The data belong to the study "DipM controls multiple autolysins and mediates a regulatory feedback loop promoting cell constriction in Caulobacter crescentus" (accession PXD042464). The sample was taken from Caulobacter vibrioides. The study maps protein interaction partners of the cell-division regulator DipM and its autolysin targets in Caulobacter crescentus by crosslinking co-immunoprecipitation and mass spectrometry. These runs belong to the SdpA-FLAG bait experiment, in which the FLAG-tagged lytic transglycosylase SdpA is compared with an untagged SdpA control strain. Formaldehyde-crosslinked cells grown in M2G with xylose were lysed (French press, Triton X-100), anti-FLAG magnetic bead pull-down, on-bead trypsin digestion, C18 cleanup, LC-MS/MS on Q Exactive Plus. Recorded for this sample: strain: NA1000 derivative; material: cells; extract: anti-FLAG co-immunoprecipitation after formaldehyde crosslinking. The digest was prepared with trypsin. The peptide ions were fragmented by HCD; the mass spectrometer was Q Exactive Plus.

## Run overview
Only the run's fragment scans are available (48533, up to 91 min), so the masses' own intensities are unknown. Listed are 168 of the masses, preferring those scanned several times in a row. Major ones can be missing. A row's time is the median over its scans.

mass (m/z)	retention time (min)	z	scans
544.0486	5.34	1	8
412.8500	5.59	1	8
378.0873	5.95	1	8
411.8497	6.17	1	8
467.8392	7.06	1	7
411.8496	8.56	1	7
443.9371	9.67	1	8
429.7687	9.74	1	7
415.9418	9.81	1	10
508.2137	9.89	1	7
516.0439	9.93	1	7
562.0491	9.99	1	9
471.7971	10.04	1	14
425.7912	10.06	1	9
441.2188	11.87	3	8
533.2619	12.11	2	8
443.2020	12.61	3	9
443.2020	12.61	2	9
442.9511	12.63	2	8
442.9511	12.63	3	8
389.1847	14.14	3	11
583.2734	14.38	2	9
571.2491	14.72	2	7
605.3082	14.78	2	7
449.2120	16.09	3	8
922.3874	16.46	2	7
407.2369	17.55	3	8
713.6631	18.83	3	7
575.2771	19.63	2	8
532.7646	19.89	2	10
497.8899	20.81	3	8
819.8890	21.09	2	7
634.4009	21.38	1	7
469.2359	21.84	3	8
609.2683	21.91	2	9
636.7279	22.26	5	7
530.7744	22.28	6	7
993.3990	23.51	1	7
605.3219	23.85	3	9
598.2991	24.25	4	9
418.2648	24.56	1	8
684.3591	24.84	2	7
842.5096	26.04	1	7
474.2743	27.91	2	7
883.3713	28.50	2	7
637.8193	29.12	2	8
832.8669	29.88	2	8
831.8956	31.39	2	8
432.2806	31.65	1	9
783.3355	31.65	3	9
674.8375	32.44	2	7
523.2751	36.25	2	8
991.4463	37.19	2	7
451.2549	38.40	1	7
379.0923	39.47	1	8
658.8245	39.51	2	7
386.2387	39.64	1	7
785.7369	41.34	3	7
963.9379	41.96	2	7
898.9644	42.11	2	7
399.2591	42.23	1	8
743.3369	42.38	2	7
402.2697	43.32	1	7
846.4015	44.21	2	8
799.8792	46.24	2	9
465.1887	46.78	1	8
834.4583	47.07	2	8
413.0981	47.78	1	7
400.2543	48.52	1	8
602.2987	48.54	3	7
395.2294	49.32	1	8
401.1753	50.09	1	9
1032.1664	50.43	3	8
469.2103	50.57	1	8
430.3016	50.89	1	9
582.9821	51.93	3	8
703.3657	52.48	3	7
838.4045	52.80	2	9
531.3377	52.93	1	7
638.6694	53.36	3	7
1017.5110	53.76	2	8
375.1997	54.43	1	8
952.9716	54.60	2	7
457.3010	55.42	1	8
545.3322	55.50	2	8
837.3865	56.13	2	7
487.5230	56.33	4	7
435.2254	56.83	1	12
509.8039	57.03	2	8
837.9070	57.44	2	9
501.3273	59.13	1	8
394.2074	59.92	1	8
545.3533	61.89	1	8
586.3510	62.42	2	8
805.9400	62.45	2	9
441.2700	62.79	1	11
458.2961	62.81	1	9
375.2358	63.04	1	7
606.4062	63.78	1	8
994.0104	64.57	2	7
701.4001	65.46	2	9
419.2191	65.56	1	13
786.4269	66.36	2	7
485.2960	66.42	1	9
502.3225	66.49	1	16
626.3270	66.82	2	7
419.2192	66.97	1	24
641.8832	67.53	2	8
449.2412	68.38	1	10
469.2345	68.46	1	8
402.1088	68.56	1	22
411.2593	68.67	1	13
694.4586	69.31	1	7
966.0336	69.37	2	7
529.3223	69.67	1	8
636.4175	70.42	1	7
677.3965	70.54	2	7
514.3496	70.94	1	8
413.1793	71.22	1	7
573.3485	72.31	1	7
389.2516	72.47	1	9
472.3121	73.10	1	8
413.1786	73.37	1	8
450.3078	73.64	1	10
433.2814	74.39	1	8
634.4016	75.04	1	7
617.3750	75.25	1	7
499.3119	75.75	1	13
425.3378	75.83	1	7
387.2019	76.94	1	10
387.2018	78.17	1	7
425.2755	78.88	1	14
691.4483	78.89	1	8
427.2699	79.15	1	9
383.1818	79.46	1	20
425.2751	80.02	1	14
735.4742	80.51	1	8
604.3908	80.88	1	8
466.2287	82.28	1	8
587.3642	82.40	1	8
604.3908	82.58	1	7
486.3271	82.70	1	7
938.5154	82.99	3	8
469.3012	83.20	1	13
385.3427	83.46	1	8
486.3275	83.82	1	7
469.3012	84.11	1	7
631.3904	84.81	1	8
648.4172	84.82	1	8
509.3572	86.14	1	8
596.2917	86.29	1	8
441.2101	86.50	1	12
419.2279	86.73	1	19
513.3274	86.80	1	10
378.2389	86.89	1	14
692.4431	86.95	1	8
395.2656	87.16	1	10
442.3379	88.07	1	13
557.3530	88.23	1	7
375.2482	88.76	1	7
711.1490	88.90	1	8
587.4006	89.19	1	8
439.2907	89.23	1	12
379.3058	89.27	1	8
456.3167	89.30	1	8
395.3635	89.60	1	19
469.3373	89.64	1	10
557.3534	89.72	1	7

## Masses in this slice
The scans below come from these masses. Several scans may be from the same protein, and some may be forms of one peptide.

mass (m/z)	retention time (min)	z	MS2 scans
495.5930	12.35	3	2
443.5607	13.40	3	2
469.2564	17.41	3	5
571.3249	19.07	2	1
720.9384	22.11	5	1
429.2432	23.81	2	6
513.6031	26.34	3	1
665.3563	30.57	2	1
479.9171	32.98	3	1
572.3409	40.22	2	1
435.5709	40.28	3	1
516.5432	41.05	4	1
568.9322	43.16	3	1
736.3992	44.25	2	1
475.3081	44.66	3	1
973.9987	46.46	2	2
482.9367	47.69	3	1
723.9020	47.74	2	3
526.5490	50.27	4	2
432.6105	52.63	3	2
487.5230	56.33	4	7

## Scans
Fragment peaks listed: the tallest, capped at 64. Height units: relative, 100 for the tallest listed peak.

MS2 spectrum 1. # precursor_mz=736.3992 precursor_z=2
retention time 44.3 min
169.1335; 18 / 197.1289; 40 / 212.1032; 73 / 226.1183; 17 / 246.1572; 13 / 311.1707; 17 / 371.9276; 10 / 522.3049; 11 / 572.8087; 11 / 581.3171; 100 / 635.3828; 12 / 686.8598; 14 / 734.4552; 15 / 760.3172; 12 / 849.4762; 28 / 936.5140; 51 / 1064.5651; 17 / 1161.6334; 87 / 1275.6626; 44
Potential peptides:
  VPNPQSDVLYLAR - 99%
Ions assigned: a2+ (169.13), b2+ (197.13), internal PN (212.10), internal PQ (226.12), y2+ (246.16), b3+ (311.17), y4+ (522.30), y10-NH3++ (572.81), y10++ (581.32), y5+ (635.38), y12++ (686.86), y6+ (734.46), y7+ (849.48), y8+ (936.51), y9+ (1064.57), y10+ (1161.63), y11+ (1275.66)

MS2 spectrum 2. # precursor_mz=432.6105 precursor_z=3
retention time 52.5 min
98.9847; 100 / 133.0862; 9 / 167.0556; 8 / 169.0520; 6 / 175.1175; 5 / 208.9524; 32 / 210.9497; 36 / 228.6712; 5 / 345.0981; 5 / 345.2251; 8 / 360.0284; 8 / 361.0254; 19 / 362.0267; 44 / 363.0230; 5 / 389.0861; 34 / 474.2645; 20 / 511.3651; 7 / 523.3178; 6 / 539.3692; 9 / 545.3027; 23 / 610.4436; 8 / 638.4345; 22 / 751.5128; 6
Potential peptides:
  VRLGLVLAEIGR - 99%
Ions assigned: y1+ (175.12), y3+ (345.23), y4+ (474.26), b5+ (539.37), y5+ (545.30), b6+ (638.43), b7+ (751.51)

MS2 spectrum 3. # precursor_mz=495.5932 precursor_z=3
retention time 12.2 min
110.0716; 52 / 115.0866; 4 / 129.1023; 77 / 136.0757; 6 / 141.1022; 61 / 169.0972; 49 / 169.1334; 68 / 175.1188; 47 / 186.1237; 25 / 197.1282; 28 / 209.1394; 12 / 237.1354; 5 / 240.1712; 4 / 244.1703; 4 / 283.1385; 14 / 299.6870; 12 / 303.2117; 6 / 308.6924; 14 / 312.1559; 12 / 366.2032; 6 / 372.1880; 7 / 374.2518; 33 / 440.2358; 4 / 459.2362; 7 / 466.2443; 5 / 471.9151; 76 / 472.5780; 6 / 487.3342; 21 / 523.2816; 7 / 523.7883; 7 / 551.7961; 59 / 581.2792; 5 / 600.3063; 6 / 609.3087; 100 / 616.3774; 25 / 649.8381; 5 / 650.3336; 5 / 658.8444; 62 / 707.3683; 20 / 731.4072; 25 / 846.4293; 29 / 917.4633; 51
Potential peptides:
  APVDGKADDELAKR - 99%
Ions assigned: a2+ (141.10), b2+ (169.10), internal PV-CO (169.13), y1+ (175.12), internal GK (186.12), internal PV (197.13), a3+ (240.17), y4++ (244.17), y5-H2O++ (299.69), y2+ (303.21), y5++ (308.69), internal PVD (312.16), y6++ (366.20), internal DGKA (372.19), y3+ (374.25), y8++ (459.24), y13+++ (471.92), y4+ (487.33), y9++ (523.28), y9++ iso1 (523.79), y10++ (551.80), y11-H2O++ (600.31), y11++ (609.31), y5+ (616.38), y12-H2O++ (649.84), y12-NH3++ (650.33), y12++ (658.84), y13++ (707.37), y6+ (731.41), y7+ (846.43), y8+ (917.46)

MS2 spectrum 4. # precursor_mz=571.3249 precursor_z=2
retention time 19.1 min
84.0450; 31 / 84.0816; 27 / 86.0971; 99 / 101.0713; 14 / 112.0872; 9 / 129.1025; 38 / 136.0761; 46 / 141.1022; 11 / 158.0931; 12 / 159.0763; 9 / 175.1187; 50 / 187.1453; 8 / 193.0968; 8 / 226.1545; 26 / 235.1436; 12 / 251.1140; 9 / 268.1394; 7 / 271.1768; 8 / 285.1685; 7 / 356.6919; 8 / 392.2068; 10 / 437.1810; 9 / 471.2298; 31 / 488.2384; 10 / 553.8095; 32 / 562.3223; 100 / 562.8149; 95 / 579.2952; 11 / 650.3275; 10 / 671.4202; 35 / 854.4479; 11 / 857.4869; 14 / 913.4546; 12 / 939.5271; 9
Potential peptides:
  QRADLQAALR - 99%
Ions assigned: immonium Q-NH3 (84.05), immonium L/I (86.10), a1+ (101.07), immonium R-NH3 (112.09), y1-NH3+ (158.09), y1+ (175.12), b2-NH3+ (268.14), y2-NH3+ (271.18), b2+ (285.17), b6++ (356.69), b7++ (392.21), b4+ (471.23), prec-H2O++ (562.32), prec-NH3++ (562.81), y6+ (671.42), b8+ (854.45), y8+ (857.49)

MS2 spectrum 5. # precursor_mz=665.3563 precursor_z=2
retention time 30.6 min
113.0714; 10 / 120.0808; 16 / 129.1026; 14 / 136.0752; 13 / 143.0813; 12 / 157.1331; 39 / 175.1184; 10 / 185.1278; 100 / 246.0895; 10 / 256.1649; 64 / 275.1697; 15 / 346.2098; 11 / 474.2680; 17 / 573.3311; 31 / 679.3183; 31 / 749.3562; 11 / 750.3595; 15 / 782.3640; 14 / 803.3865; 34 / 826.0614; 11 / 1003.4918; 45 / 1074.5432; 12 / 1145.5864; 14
Potential peptides:
  LAAASLDDVGAAAGK - 99%
Ions assigned: y1-H2O+ (129.10), internal AA (143.08), a2+ (157.13), b2+ (185.13), b3+ (256.16), y3+ (275.17), y4+ (346.21), y6+ (474.27), y7+ (573.33), y9+ (803.39), y11+ (1003.49), y12+ (1074.54), y13+ (1145.59)

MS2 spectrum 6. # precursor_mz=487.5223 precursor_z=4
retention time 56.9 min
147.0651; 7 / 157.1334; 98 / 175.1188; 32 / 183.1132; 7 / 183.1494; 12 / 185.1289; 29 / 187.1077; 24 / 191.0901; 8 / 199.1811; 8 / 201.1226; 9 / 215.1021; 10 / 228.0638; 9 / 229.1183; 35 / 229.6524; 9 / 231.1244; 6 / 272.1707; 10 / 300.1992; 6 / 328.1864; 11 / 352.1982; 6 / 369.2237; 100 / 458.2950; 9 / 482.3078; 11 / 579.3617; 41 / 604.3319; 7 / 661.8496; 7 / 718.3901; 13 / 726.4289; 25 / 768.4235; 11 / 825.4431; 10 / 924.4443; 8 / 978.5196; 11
Potential peptides:
  ALLDVLDTKHDFPLPPR - 99%
Ions assigned: a2+ (157.13), y1+ (175.12), b2+ (185.13), internal DV-CO (187.11), internal LD-CO (201.12), internal DV (215.10), internal LD (229.12), y2+ (272.17), internal LDV (328.19), y3-NH3+ (352.20), y3+ (369.22), y4+ (482.31), y5+ (579.36), y10++ (604.33), y11++ (661.85), y12++ (718.39), y6+ (726.43), y14++ (825.44), y8+ (978.52)

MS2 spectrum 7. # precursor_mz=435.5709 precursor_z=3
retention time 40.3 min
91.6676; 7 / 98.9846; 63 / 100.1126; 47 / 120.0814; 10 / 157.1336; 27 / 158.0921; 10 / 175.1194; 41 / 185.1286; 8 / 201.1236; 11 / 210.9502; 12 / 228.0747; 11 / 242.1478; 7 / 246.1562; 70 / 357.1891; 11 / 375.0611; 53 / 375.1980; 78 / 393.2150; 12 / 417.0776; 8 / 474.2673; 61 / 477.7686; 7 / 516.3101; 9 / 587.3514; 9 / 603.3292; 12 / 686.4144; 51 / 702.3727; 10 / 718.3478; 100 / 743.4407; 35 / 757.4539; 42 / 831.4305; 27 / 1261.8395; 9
Potential peptides:
  LRDFADLVEAR - 99%
Ions assigned: immonium F (120.08), y1-NH3+ (158.09), y1+ (175.12), y2+ (246.16), y3-H2O+ (357.19), y3+ (375.20), y4+ (474.27), y5+ (587.35), b5+ (603.33), y6+ (702.37), b6+ (718.35), b7+ (831.43)

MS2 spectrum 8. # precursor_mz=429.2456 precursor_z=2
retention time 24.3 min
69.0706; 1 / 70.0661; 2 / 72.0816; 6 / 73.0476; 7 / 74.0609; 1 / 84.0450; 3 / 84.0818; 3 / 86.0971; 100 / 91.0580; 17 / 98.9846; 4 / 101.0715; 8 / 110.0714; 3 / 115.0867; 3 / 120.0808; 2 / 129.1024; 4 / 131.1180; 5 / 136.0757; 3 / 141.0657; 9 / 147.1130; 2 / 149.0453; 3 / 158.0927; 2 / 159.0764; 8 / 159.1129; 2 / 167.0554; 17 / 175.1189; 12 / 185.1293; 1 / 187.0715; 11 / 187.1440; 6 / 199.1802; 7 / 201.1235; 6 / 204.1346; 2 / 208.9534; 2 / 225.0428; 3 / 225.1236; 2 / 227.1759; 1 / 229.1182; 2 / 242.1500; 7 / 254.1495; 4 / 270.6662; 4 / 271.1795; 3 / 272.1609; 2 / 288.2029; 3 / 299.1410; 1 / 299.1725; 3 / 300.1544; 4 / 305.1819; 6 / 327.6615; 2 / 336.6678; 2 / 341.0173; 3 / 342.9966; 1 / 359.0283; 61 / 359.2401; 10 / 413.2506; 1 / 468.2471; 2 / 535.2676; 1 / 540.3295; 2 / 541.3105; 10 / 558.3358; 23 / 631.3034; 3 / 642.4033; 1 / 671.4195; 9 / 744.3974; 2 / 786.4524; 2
Against scan 4, the neutral mass is about 284.16 Da lighter. Shared peaks include that scan's y1+ and y6+. Moved by the same mass: scan 4's b4+ to 187.07 (b2+ here).
Potential peptides:
  ADLQAALR - 99%
Ions assigned: immonium Q-NH3 (84.05), immonium L/I (86.10), immonium Q (101.07), y1-NH3+ (158.09), a2+ (159.08), y1+ (175.12), internal AL (185.13), b2+ (187.07), internal DL-CO (201.12), internal DL (229.12), internal LQ (242.15), y2-NH3+ (271.18), a3+ (272.16), y2+ (288.20), b3+ (300.15), y3+ (359.24), y4-NH3+ (413.25), y5-NH3+ (541.31), y5+ (558.34), y6+ (671.42), y7+ (786.45)

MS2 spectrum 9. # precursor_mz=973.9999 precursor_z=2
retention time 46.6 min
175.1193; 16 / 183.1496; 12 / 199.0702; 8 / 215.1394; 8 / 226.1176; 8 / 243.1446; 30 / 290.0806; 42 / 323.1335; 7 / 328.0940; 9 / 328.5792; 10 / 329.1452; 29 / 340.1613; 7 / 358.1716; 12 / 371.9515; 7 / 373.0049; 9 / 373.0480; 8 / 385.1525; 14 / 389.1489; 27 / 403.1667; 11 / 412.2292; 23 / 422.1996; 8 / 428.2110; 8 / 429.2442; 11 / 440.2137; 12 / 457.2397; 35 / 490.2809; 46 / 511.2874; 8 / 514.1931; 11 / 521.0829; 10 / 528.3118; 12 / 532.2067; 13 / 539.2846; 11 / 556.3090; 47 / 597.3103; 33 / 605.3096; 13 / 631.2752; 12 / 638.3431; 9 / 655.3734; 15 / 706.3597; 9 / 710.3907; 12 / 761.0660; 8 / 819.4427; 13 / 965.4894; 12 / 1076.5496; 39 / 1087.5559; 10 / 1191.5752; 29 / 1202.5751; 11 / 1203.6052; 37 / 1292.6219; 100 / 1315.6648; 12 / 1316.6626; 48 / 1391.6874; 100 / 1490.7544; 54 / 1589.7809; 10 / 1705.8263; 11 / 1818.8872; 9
Potential peptides:
  KNDVVVTDQELTDAIMR - 99%
Ions assigned: y1+ (175.12), internal LT (215.14), b2-NH3+ (226.12), b2+ (243.14), internal NDV (329.15), b3-H2O+ (340.16), b3+ (358.17), a4+ (429.24), b4-NH3+ (440.21), b4+ (457.24), y4+ (490.28), a5+ (528.31), b5-NH3+ (539.28), b5+ (556.31), y5+ (605.31), b6-NH3+ (638.34), b6+ (655.37), y6+ (706.36), y7+ (819.44), prec-NH3++ (965.49), y9+ (1076.55), y10+ (1191.58), y11+ (1292.62), y12+ (1391.69), y13+ (1490.75), y16+ (1818.89)

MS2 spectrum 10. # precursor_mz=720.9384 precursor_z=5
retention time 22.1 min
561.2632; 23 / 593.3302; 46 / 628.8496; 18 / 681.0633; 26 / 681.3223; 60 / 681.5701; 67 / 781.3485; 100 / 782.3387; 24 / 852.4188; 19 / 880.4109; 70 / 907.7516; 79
Potential peptides:
  RTDSTYGVPGHAHEHEGEAEAGHEEESAVTIGLK - 60%
Ions assigned: b5+ (561.26), b13-H2O++ (681.32), b7+ (781.35), a8+ (852.42), b8+ (880.41), y26+++ (907.75)

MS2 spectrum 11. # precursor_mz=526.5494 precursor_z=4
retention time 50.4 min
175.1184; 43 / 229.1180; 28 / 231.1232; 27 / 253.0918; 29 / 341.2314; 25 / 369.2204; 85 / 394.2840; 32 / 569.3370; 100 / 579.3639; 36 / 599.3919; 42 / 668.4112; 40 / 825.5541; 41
Compared with scan 6, the neutral mass is about 156.11 Da heavier. Shared peaks include scan 6's y1+, y3+ and y5+. Shifted by that mass: that scan's b2+ to 341.23 (b3+ here).
Potential peptides:
  RALLDVLDTKHDFPLPPR - 90%
Ions assigned: y1+ (175.12), internal LD (229.12), internal HD (253.09), b3+ (341.23), y3+ (369.22), b5+ (569.34), y5+ (579.36), b6+ (668.41)

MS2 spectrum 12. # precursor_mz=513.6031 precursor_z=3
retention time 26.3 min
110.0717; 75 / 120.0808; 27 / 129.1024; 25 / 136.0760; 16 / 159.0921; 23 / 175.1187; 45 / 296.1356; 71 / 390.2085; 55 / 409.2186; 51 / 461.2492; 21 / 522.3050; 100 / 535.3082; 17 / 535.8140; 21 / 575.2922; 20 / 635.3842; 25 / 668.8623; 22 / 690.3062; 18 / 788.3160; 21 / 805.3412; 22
Potential peptides:
  SAHILIVDDNATNR - 99%
Ions assigned: immonium H (110.07), y1+ (175.12), b3+ (296.14), y3+ (390.21), b4+ (409.22), y4+ (461.25), b5+ (522.31), y5+ (575.29), b6+ (635.38), y6+ (690.31), y7-NH3+ (788.32), y7+ (805.34)

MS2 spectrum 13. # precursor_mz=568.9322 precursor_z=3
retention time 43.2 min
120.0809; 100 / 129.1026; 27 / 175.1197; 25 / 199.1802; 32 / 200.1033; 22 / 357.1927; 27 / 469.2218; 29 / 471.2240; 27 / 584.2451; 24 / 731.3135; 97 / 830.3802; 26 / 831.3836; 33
Potential peptides:
  QYGAQAQQVFDMYR - 90%
Ions assigned: immonium F (120.08), y1+ (175.12), internal AQ (200.10), y3+ (469.22), y4+ (584.25), y5+ (731.31), y6+ (830.38)

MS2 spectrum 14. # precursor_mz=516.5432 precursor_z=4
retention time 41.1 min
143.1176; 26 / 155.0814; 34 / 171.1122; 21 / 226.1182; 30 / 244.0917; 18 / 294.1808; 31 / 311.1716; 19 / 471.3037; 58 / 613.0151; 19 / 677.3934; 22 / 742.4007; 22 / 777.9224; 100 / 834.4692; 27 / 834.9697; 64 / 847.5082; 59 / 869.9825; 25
Potential peptides:
  VAGPALATRPVAEIMDAKPR - 90%
Ions assigned: a2+ (143.12), internal GP (155.08), b2+ (171.11), internal AGP (226.12), y4+ (471.30), y13++ (742.40), y14++ (777.92), y15++ (834.47), y16++ (869.98)

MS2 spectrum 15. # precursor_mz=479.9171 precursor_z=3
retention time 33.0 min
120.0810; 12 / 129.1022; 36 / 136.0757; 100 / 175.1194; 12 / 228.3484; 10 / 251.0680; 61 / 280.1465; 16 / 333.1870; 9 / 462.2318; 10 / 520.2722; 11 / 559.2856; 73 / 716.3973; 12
Potential peptides:
  DYKIPVYPESAR - 99%
Ions assigned: immonium Y (136.08), y1+ (175.12), y5++ (280.15), y3+ (333.19), y4+ (462.23), b4+ (520.27), y5+ (559.29), b6+ (716.40)

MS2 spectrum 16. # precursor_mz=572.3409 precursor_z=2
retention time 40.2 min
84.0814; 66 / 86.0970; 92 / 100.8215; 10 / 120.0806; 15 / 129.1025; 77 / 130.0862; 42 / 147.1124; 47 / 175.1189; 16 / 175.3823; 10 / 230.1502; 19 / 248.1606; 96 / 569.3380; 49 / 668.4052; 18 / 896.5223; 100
Potential peptides:
  RALLDVLDTK - 90%
Ions assigned: immonium K-NH3 (84.08), immonium L/I (86.10), y1-H2O+ (129.10), y1-NH3+ (130.09), y1+ (147.11), y2-H2O+ (230.15), y2+ (248.16), b5+ (569.34), b6+ (668.41), b8+ (896.52)

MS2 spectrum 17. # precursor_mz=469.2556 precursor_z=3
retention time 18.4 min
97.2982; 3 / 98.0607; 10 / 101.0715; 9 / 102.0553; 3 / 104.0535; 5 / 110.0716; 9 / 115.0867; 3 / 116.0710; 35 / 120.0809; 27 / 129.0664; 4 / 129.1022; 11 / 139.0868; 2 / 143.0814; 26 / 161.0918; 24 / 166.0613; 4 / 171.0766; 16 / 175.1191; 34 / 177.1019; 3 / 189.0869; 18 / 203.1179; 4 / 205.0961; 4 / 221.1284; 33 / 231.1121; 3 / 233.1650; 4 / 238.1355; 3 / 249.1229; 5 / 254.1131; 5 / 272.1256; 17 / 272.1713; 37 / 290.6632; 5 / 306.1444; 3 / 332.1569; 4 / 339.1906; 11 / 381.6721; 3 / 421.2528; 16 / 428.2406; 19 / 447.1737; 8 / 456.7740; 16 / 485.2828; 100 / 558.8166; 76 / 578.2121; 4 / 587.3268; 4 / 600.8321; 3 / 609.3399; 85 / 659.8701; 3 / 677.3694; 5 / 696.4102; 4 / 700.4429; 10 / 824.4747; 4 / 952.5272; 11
Potential peptides:
  STTFGAGASRPVVR - 99%
Ions assigned: internal GA-CO (101.07), immonium F (120.08), internal GA (129.07), a2+ (161.09), b2-H2O+ (171.08), y1+ (175.12), internal FG-CO (177.10), b2+ (189.09), internal FG (205.10), internal TF-CO (221.13), internal TF-H2O (231.11), internal TF (249.12), b3-H2O+ (272.13), internal TFG (306.14), y8++ (421.25), y9++ (456.77), y10++ (485.28), y11++ (558.82), y12-NH3++ (600.83), y12++ (609.34), y13++ (659.87), y6-NH3+ (696.41), y8-NH3+ (824.47), y10-NH3+ (952.53)

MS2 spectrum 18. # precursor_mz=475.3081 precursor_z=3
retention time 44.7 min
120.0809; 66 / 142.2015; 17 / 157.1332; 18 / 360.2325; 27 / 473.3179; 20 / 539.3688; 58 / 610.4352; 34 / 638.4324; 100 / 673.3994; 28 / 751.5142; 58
Compared with scan 2, the neutral mass is about 128.09 Da heavier. Shared peaks include that scan's b5+, b6+ and b7+. Moved by the same mass: that scan's y3+ to 473.32 (y4+ here), y5+ to 673.40 (y6+ here).
Potential peptides:
  VRLGLVLAEIGRK - 90%
Ions assigned: b2-NH3++ (120.08), y3+ (360.23), y4+ (473.32), b5+ (539.37), a6+ (610.44), b6+ (638.43), y6+ (673.40), b7+ (751.51)

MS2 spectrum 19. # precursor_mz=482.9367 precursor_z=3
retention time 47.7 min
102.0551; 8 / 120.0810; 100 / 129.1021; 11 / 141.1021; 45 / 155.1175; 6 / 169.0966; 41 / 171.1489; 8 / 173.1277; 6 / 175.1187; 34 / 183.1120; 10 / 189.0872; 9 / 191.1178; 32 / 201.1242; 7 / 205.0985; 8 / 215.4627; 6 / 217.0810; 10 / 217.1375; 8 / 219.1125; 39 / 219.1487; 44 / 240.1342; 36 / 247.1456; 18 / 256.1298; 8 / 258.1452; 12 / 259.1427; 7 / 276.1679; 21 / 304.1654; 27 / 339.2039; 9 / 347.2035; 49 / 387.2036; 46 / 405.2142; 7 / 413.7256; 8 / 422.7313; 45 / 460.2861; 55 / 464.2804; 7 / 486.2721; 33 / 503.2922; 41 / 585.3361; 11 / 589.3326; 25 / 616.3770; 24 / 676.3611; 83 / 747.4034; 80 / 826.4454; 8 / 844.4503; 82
Potential peptides:
  VFGVTVPASELATR - 99%
Ions assigned: immonium E (102.06), immonium F (120.08), internal PA-CO (141.10), internal PA (169.10), internal VT-CO (173.13), y1+ (175.12), internal VT-H2O (183.11), internal SE-CO (189.09), internal VT (201.12), internal FG (205.10), internal SE (217.08), a2+ (219.15), internal GVT-H2O (240.13), b2+ (247.15), internal PAS (256.13), internal GVT (258.15), y2-NH3+ (259.14), y2+ (276.17), b3+ (304.17), y3+ (347.20), internal FGVT (405.21), y8-H2O++ (413.73), y8++ (422.73), y4+ (460.29), b5-H2O+ (486.27), b6-H2O+ (585.34), y5+ (589.33), y6+ (676.36), y7+ (747.40), y8-H2O+ (826.45), y8+ (844.45)

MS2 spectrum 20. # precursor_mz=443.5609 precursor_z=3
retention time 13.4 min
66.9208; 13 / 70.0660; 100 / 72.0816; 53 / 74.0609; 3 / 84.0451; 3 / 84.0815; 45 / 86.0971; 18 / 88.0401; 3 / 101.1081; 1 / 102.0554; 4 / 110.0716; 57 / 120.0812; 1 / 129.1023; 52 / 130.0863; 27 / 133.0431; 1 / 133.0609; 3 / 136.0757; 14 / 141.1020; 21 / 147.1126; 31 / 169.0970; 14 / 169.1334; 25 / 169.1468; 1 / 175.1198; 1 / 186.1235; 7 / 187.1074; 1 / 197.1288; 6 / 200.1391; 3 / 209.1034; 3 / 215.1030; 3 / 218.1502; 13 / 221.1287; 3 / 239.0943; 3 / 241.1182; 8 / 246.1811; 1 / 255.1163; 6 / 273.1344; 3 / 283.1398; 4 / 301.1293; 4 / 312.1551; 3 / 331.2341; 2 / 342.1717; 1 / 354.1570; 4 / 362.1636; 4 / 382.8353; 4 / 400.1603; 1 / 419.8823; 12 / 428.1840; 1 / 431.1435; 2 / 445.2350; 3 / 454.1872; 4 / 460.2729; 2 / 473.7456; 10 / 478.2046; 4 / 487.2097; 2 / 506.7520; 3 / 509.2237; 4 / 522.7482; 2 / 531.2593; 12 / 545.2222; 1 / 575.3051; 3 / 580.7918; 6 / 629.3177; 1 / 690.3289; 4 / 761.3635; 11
Compared with scan 3, this peptide measures about 156.10 Da lighter. The peaks in common include that scan's b2+. Moved by the same mass: that scan's y2+ to 147.11 (y1+ here), y3+ to 218.15 (y2+ here), y4+ to 331.23 (y3+ here), y5+ to 460.27 (y4+ here), y6+ to 575.31 (y5+ here).
Potential peptides:
  APVDGKADDELAK - 99%
Ions assigned: immonium P (70.07), immonium V (72.08), y1++ (74.06), immonium E-H2O (84.05), immonium K-NH3 (84.08), immonium L/I (86.10), immonium D (88.04), immonium K (101.11), immonium E (102.06), y1-H2O+ (129.10), y1-NH3+ (130.09), a2+ (141.10), y1+ (147.11), b2+ (169.10), internal PV-CO (169.13), internal GK (186.12), internal VD-CO (187.11), internal PV (197.13), y2-H2O+ (200.14), internal VD (215.10), y2+ (218.15), internal PVD (312.16), y3+ (331.23), y12+++ (419.88), internal ADDE (431.14), y8++ (445.24), y4+ (460.27), y9++ (473.75), y10-NH3++ (522.75), y10++ (531.26), y5+ (575.31), y11++ (580.79), y12++ (629.32), y6+ (690.33), y7+ (761.36)

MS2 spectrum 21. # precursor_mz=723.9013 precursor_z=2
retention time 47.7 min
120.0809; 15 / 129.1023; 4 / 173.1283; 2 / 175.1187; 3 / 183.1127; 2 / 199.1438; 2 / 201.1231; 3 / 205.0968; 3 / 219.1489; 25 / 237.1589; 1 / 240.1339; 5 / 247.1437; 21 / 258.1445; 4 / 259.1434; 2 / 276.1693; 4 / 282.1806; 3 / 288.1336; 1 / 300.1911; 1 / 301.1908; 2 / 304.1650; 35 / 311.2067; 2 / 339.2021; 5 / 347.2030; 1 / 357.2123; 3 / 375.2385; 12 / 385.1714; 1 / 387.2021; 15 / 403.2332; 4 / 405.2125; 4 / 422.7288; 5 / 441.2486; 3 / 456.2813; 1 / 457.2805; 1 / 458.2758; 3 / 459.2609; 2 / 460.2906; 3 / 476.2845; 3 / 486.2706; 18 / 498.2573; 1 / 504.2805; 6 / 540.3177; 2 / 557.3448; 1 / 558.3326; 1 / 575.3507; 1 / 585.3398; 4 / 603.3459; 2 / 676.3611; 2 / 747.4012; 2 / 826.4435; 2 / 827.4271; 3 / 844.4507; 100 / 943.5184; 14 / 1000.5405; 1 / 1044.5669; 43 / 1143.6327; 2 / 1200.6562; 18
The same neutral mass as scan 19, at another charge and at about the same time. Shared peaks include that scan's y1+, y2+, y3+, y4+, y6+, y7+, y8+ and y8++.
Potential peptides:
  VFGVTVPASELATR - 99%
Ions assigned: immonium F (120.08), internal VT-CO (173.13), y1+ (175.12), internal VT-H2O (183.11), internal VT (201.12), internal FG (205.10), a2+ (219.15), internal GVT-H2O (240.13), b2+ (247.14), internal GVT (258.14), y2+ (276.17), internal VTV-H2O (282.18), internal VTV (300.19), b3+ (304.17), y3+ (347.20), internal GVTV (357.21), a4+ (375.24), internal PASE (385.17), b4+ (403.23), internal FGVT (405.21), y8++ (422.73), y4+ (460.29), a5+ (476.28), b5-H2O+ (486.27), internal PASEL (498.26), b5+ (504.28), a6+ (575.35), b6-H2O+ (585.34), b6+ (603.35), y6+ (676.36), y7+ (747.40), y8-H2O+ (826.44), y8-NH3+ (827.43), y8+ (844.45), y9+ (943.52), y10+ (1044.57), y11+ (1143.63), y12+ (1200.66)

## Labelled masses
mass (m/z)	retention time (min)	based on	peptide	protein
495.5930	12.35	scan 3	APVDGKADDELAKR	tig
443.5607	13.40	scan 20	APVDGKADDELAK	tig
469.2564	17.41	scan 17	STTFGAGASRPVVR	TonB-dependent receptor (A0A0H3C421)
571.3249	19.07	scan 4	QRADLQAALR	tig
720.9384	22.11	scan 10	RTDSTYGVPGHAHEHEGEAEAGHEEESAVTIGLK (uncertain)	TonB-dependent receptor (A0A0H3C421), if the peptide is right
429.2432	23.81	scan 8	ADLQAALR	tig
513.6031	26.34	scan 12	SAHILIVDDNATNR	CBS pair-family sensor histidine kinase/receiver domain protein (A0A0H3CCV4)
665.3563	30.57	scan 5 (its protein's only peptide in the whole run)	LAAASLDDVGAAAGK	Conserved membrane spanning protein (A0A0H3C885) (rests on one peptide)
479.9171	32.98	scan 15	DYKIPVYPESAR	TonB-dependent receptor (A0A0H3C421)
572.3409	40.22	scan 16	RALLDVLDTK	tig
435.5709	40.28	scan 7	LRDFADLVEAR	CBS pair-family sensor histidine kinase/receiver domain protein (A0A0H3CCV4)
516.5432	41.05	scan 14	VAGPALATRPVAEIMDAKPR	CBS pair-family sensor histidine kinase/receiver domain protein (A0A0H3CCV4)
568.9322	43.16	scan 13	QYGAQAQQVFDMYR	tig
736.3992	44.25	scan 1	VPNPQSDVLYLAR	queF
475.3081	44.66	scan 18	VRLGLVLAEIGRK	tig
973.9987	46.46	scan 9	KNDVVVTDQELTDAIMR	tig
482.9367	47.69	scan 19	VFGVTVPASELATR	tig
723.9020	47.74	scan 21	VFGVTVPASELATR	tig
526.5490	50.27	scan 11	RALLDVLDTKHDFPLPPR	tig
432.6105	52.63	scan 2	VRLGLVLAEIGR	tig
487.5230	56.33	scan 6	ALLDVLDTKHDFPLPPR	tig

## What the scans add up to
- Scans 2, 3, 4, 6, 8, 9, 11, 13, 16, 18, 19, 20 and 21: 12 peptides of Trigger factor (tig, B8GX17). These scans cover residues 14-27, 250-263, 294-311, 357-385 and 389-412 of its 452 residues.
- Scans 7, 12 and 14: 3 peptides of CBS pair-family sensor histidine kinase/receiver domain protein (CCNA_03265, A0A0H3CCV4). These scans cover residues 59-78, 212-222 and 379-392 of its 510 residues.
- Scans 15 and 17: 2 peptides of TonB-dependent receptor (CCNA_00214, A0A0H3C421). These scans cover residues 87-100 and 215-226 of its 681 residues. Scan 10 may belong here too.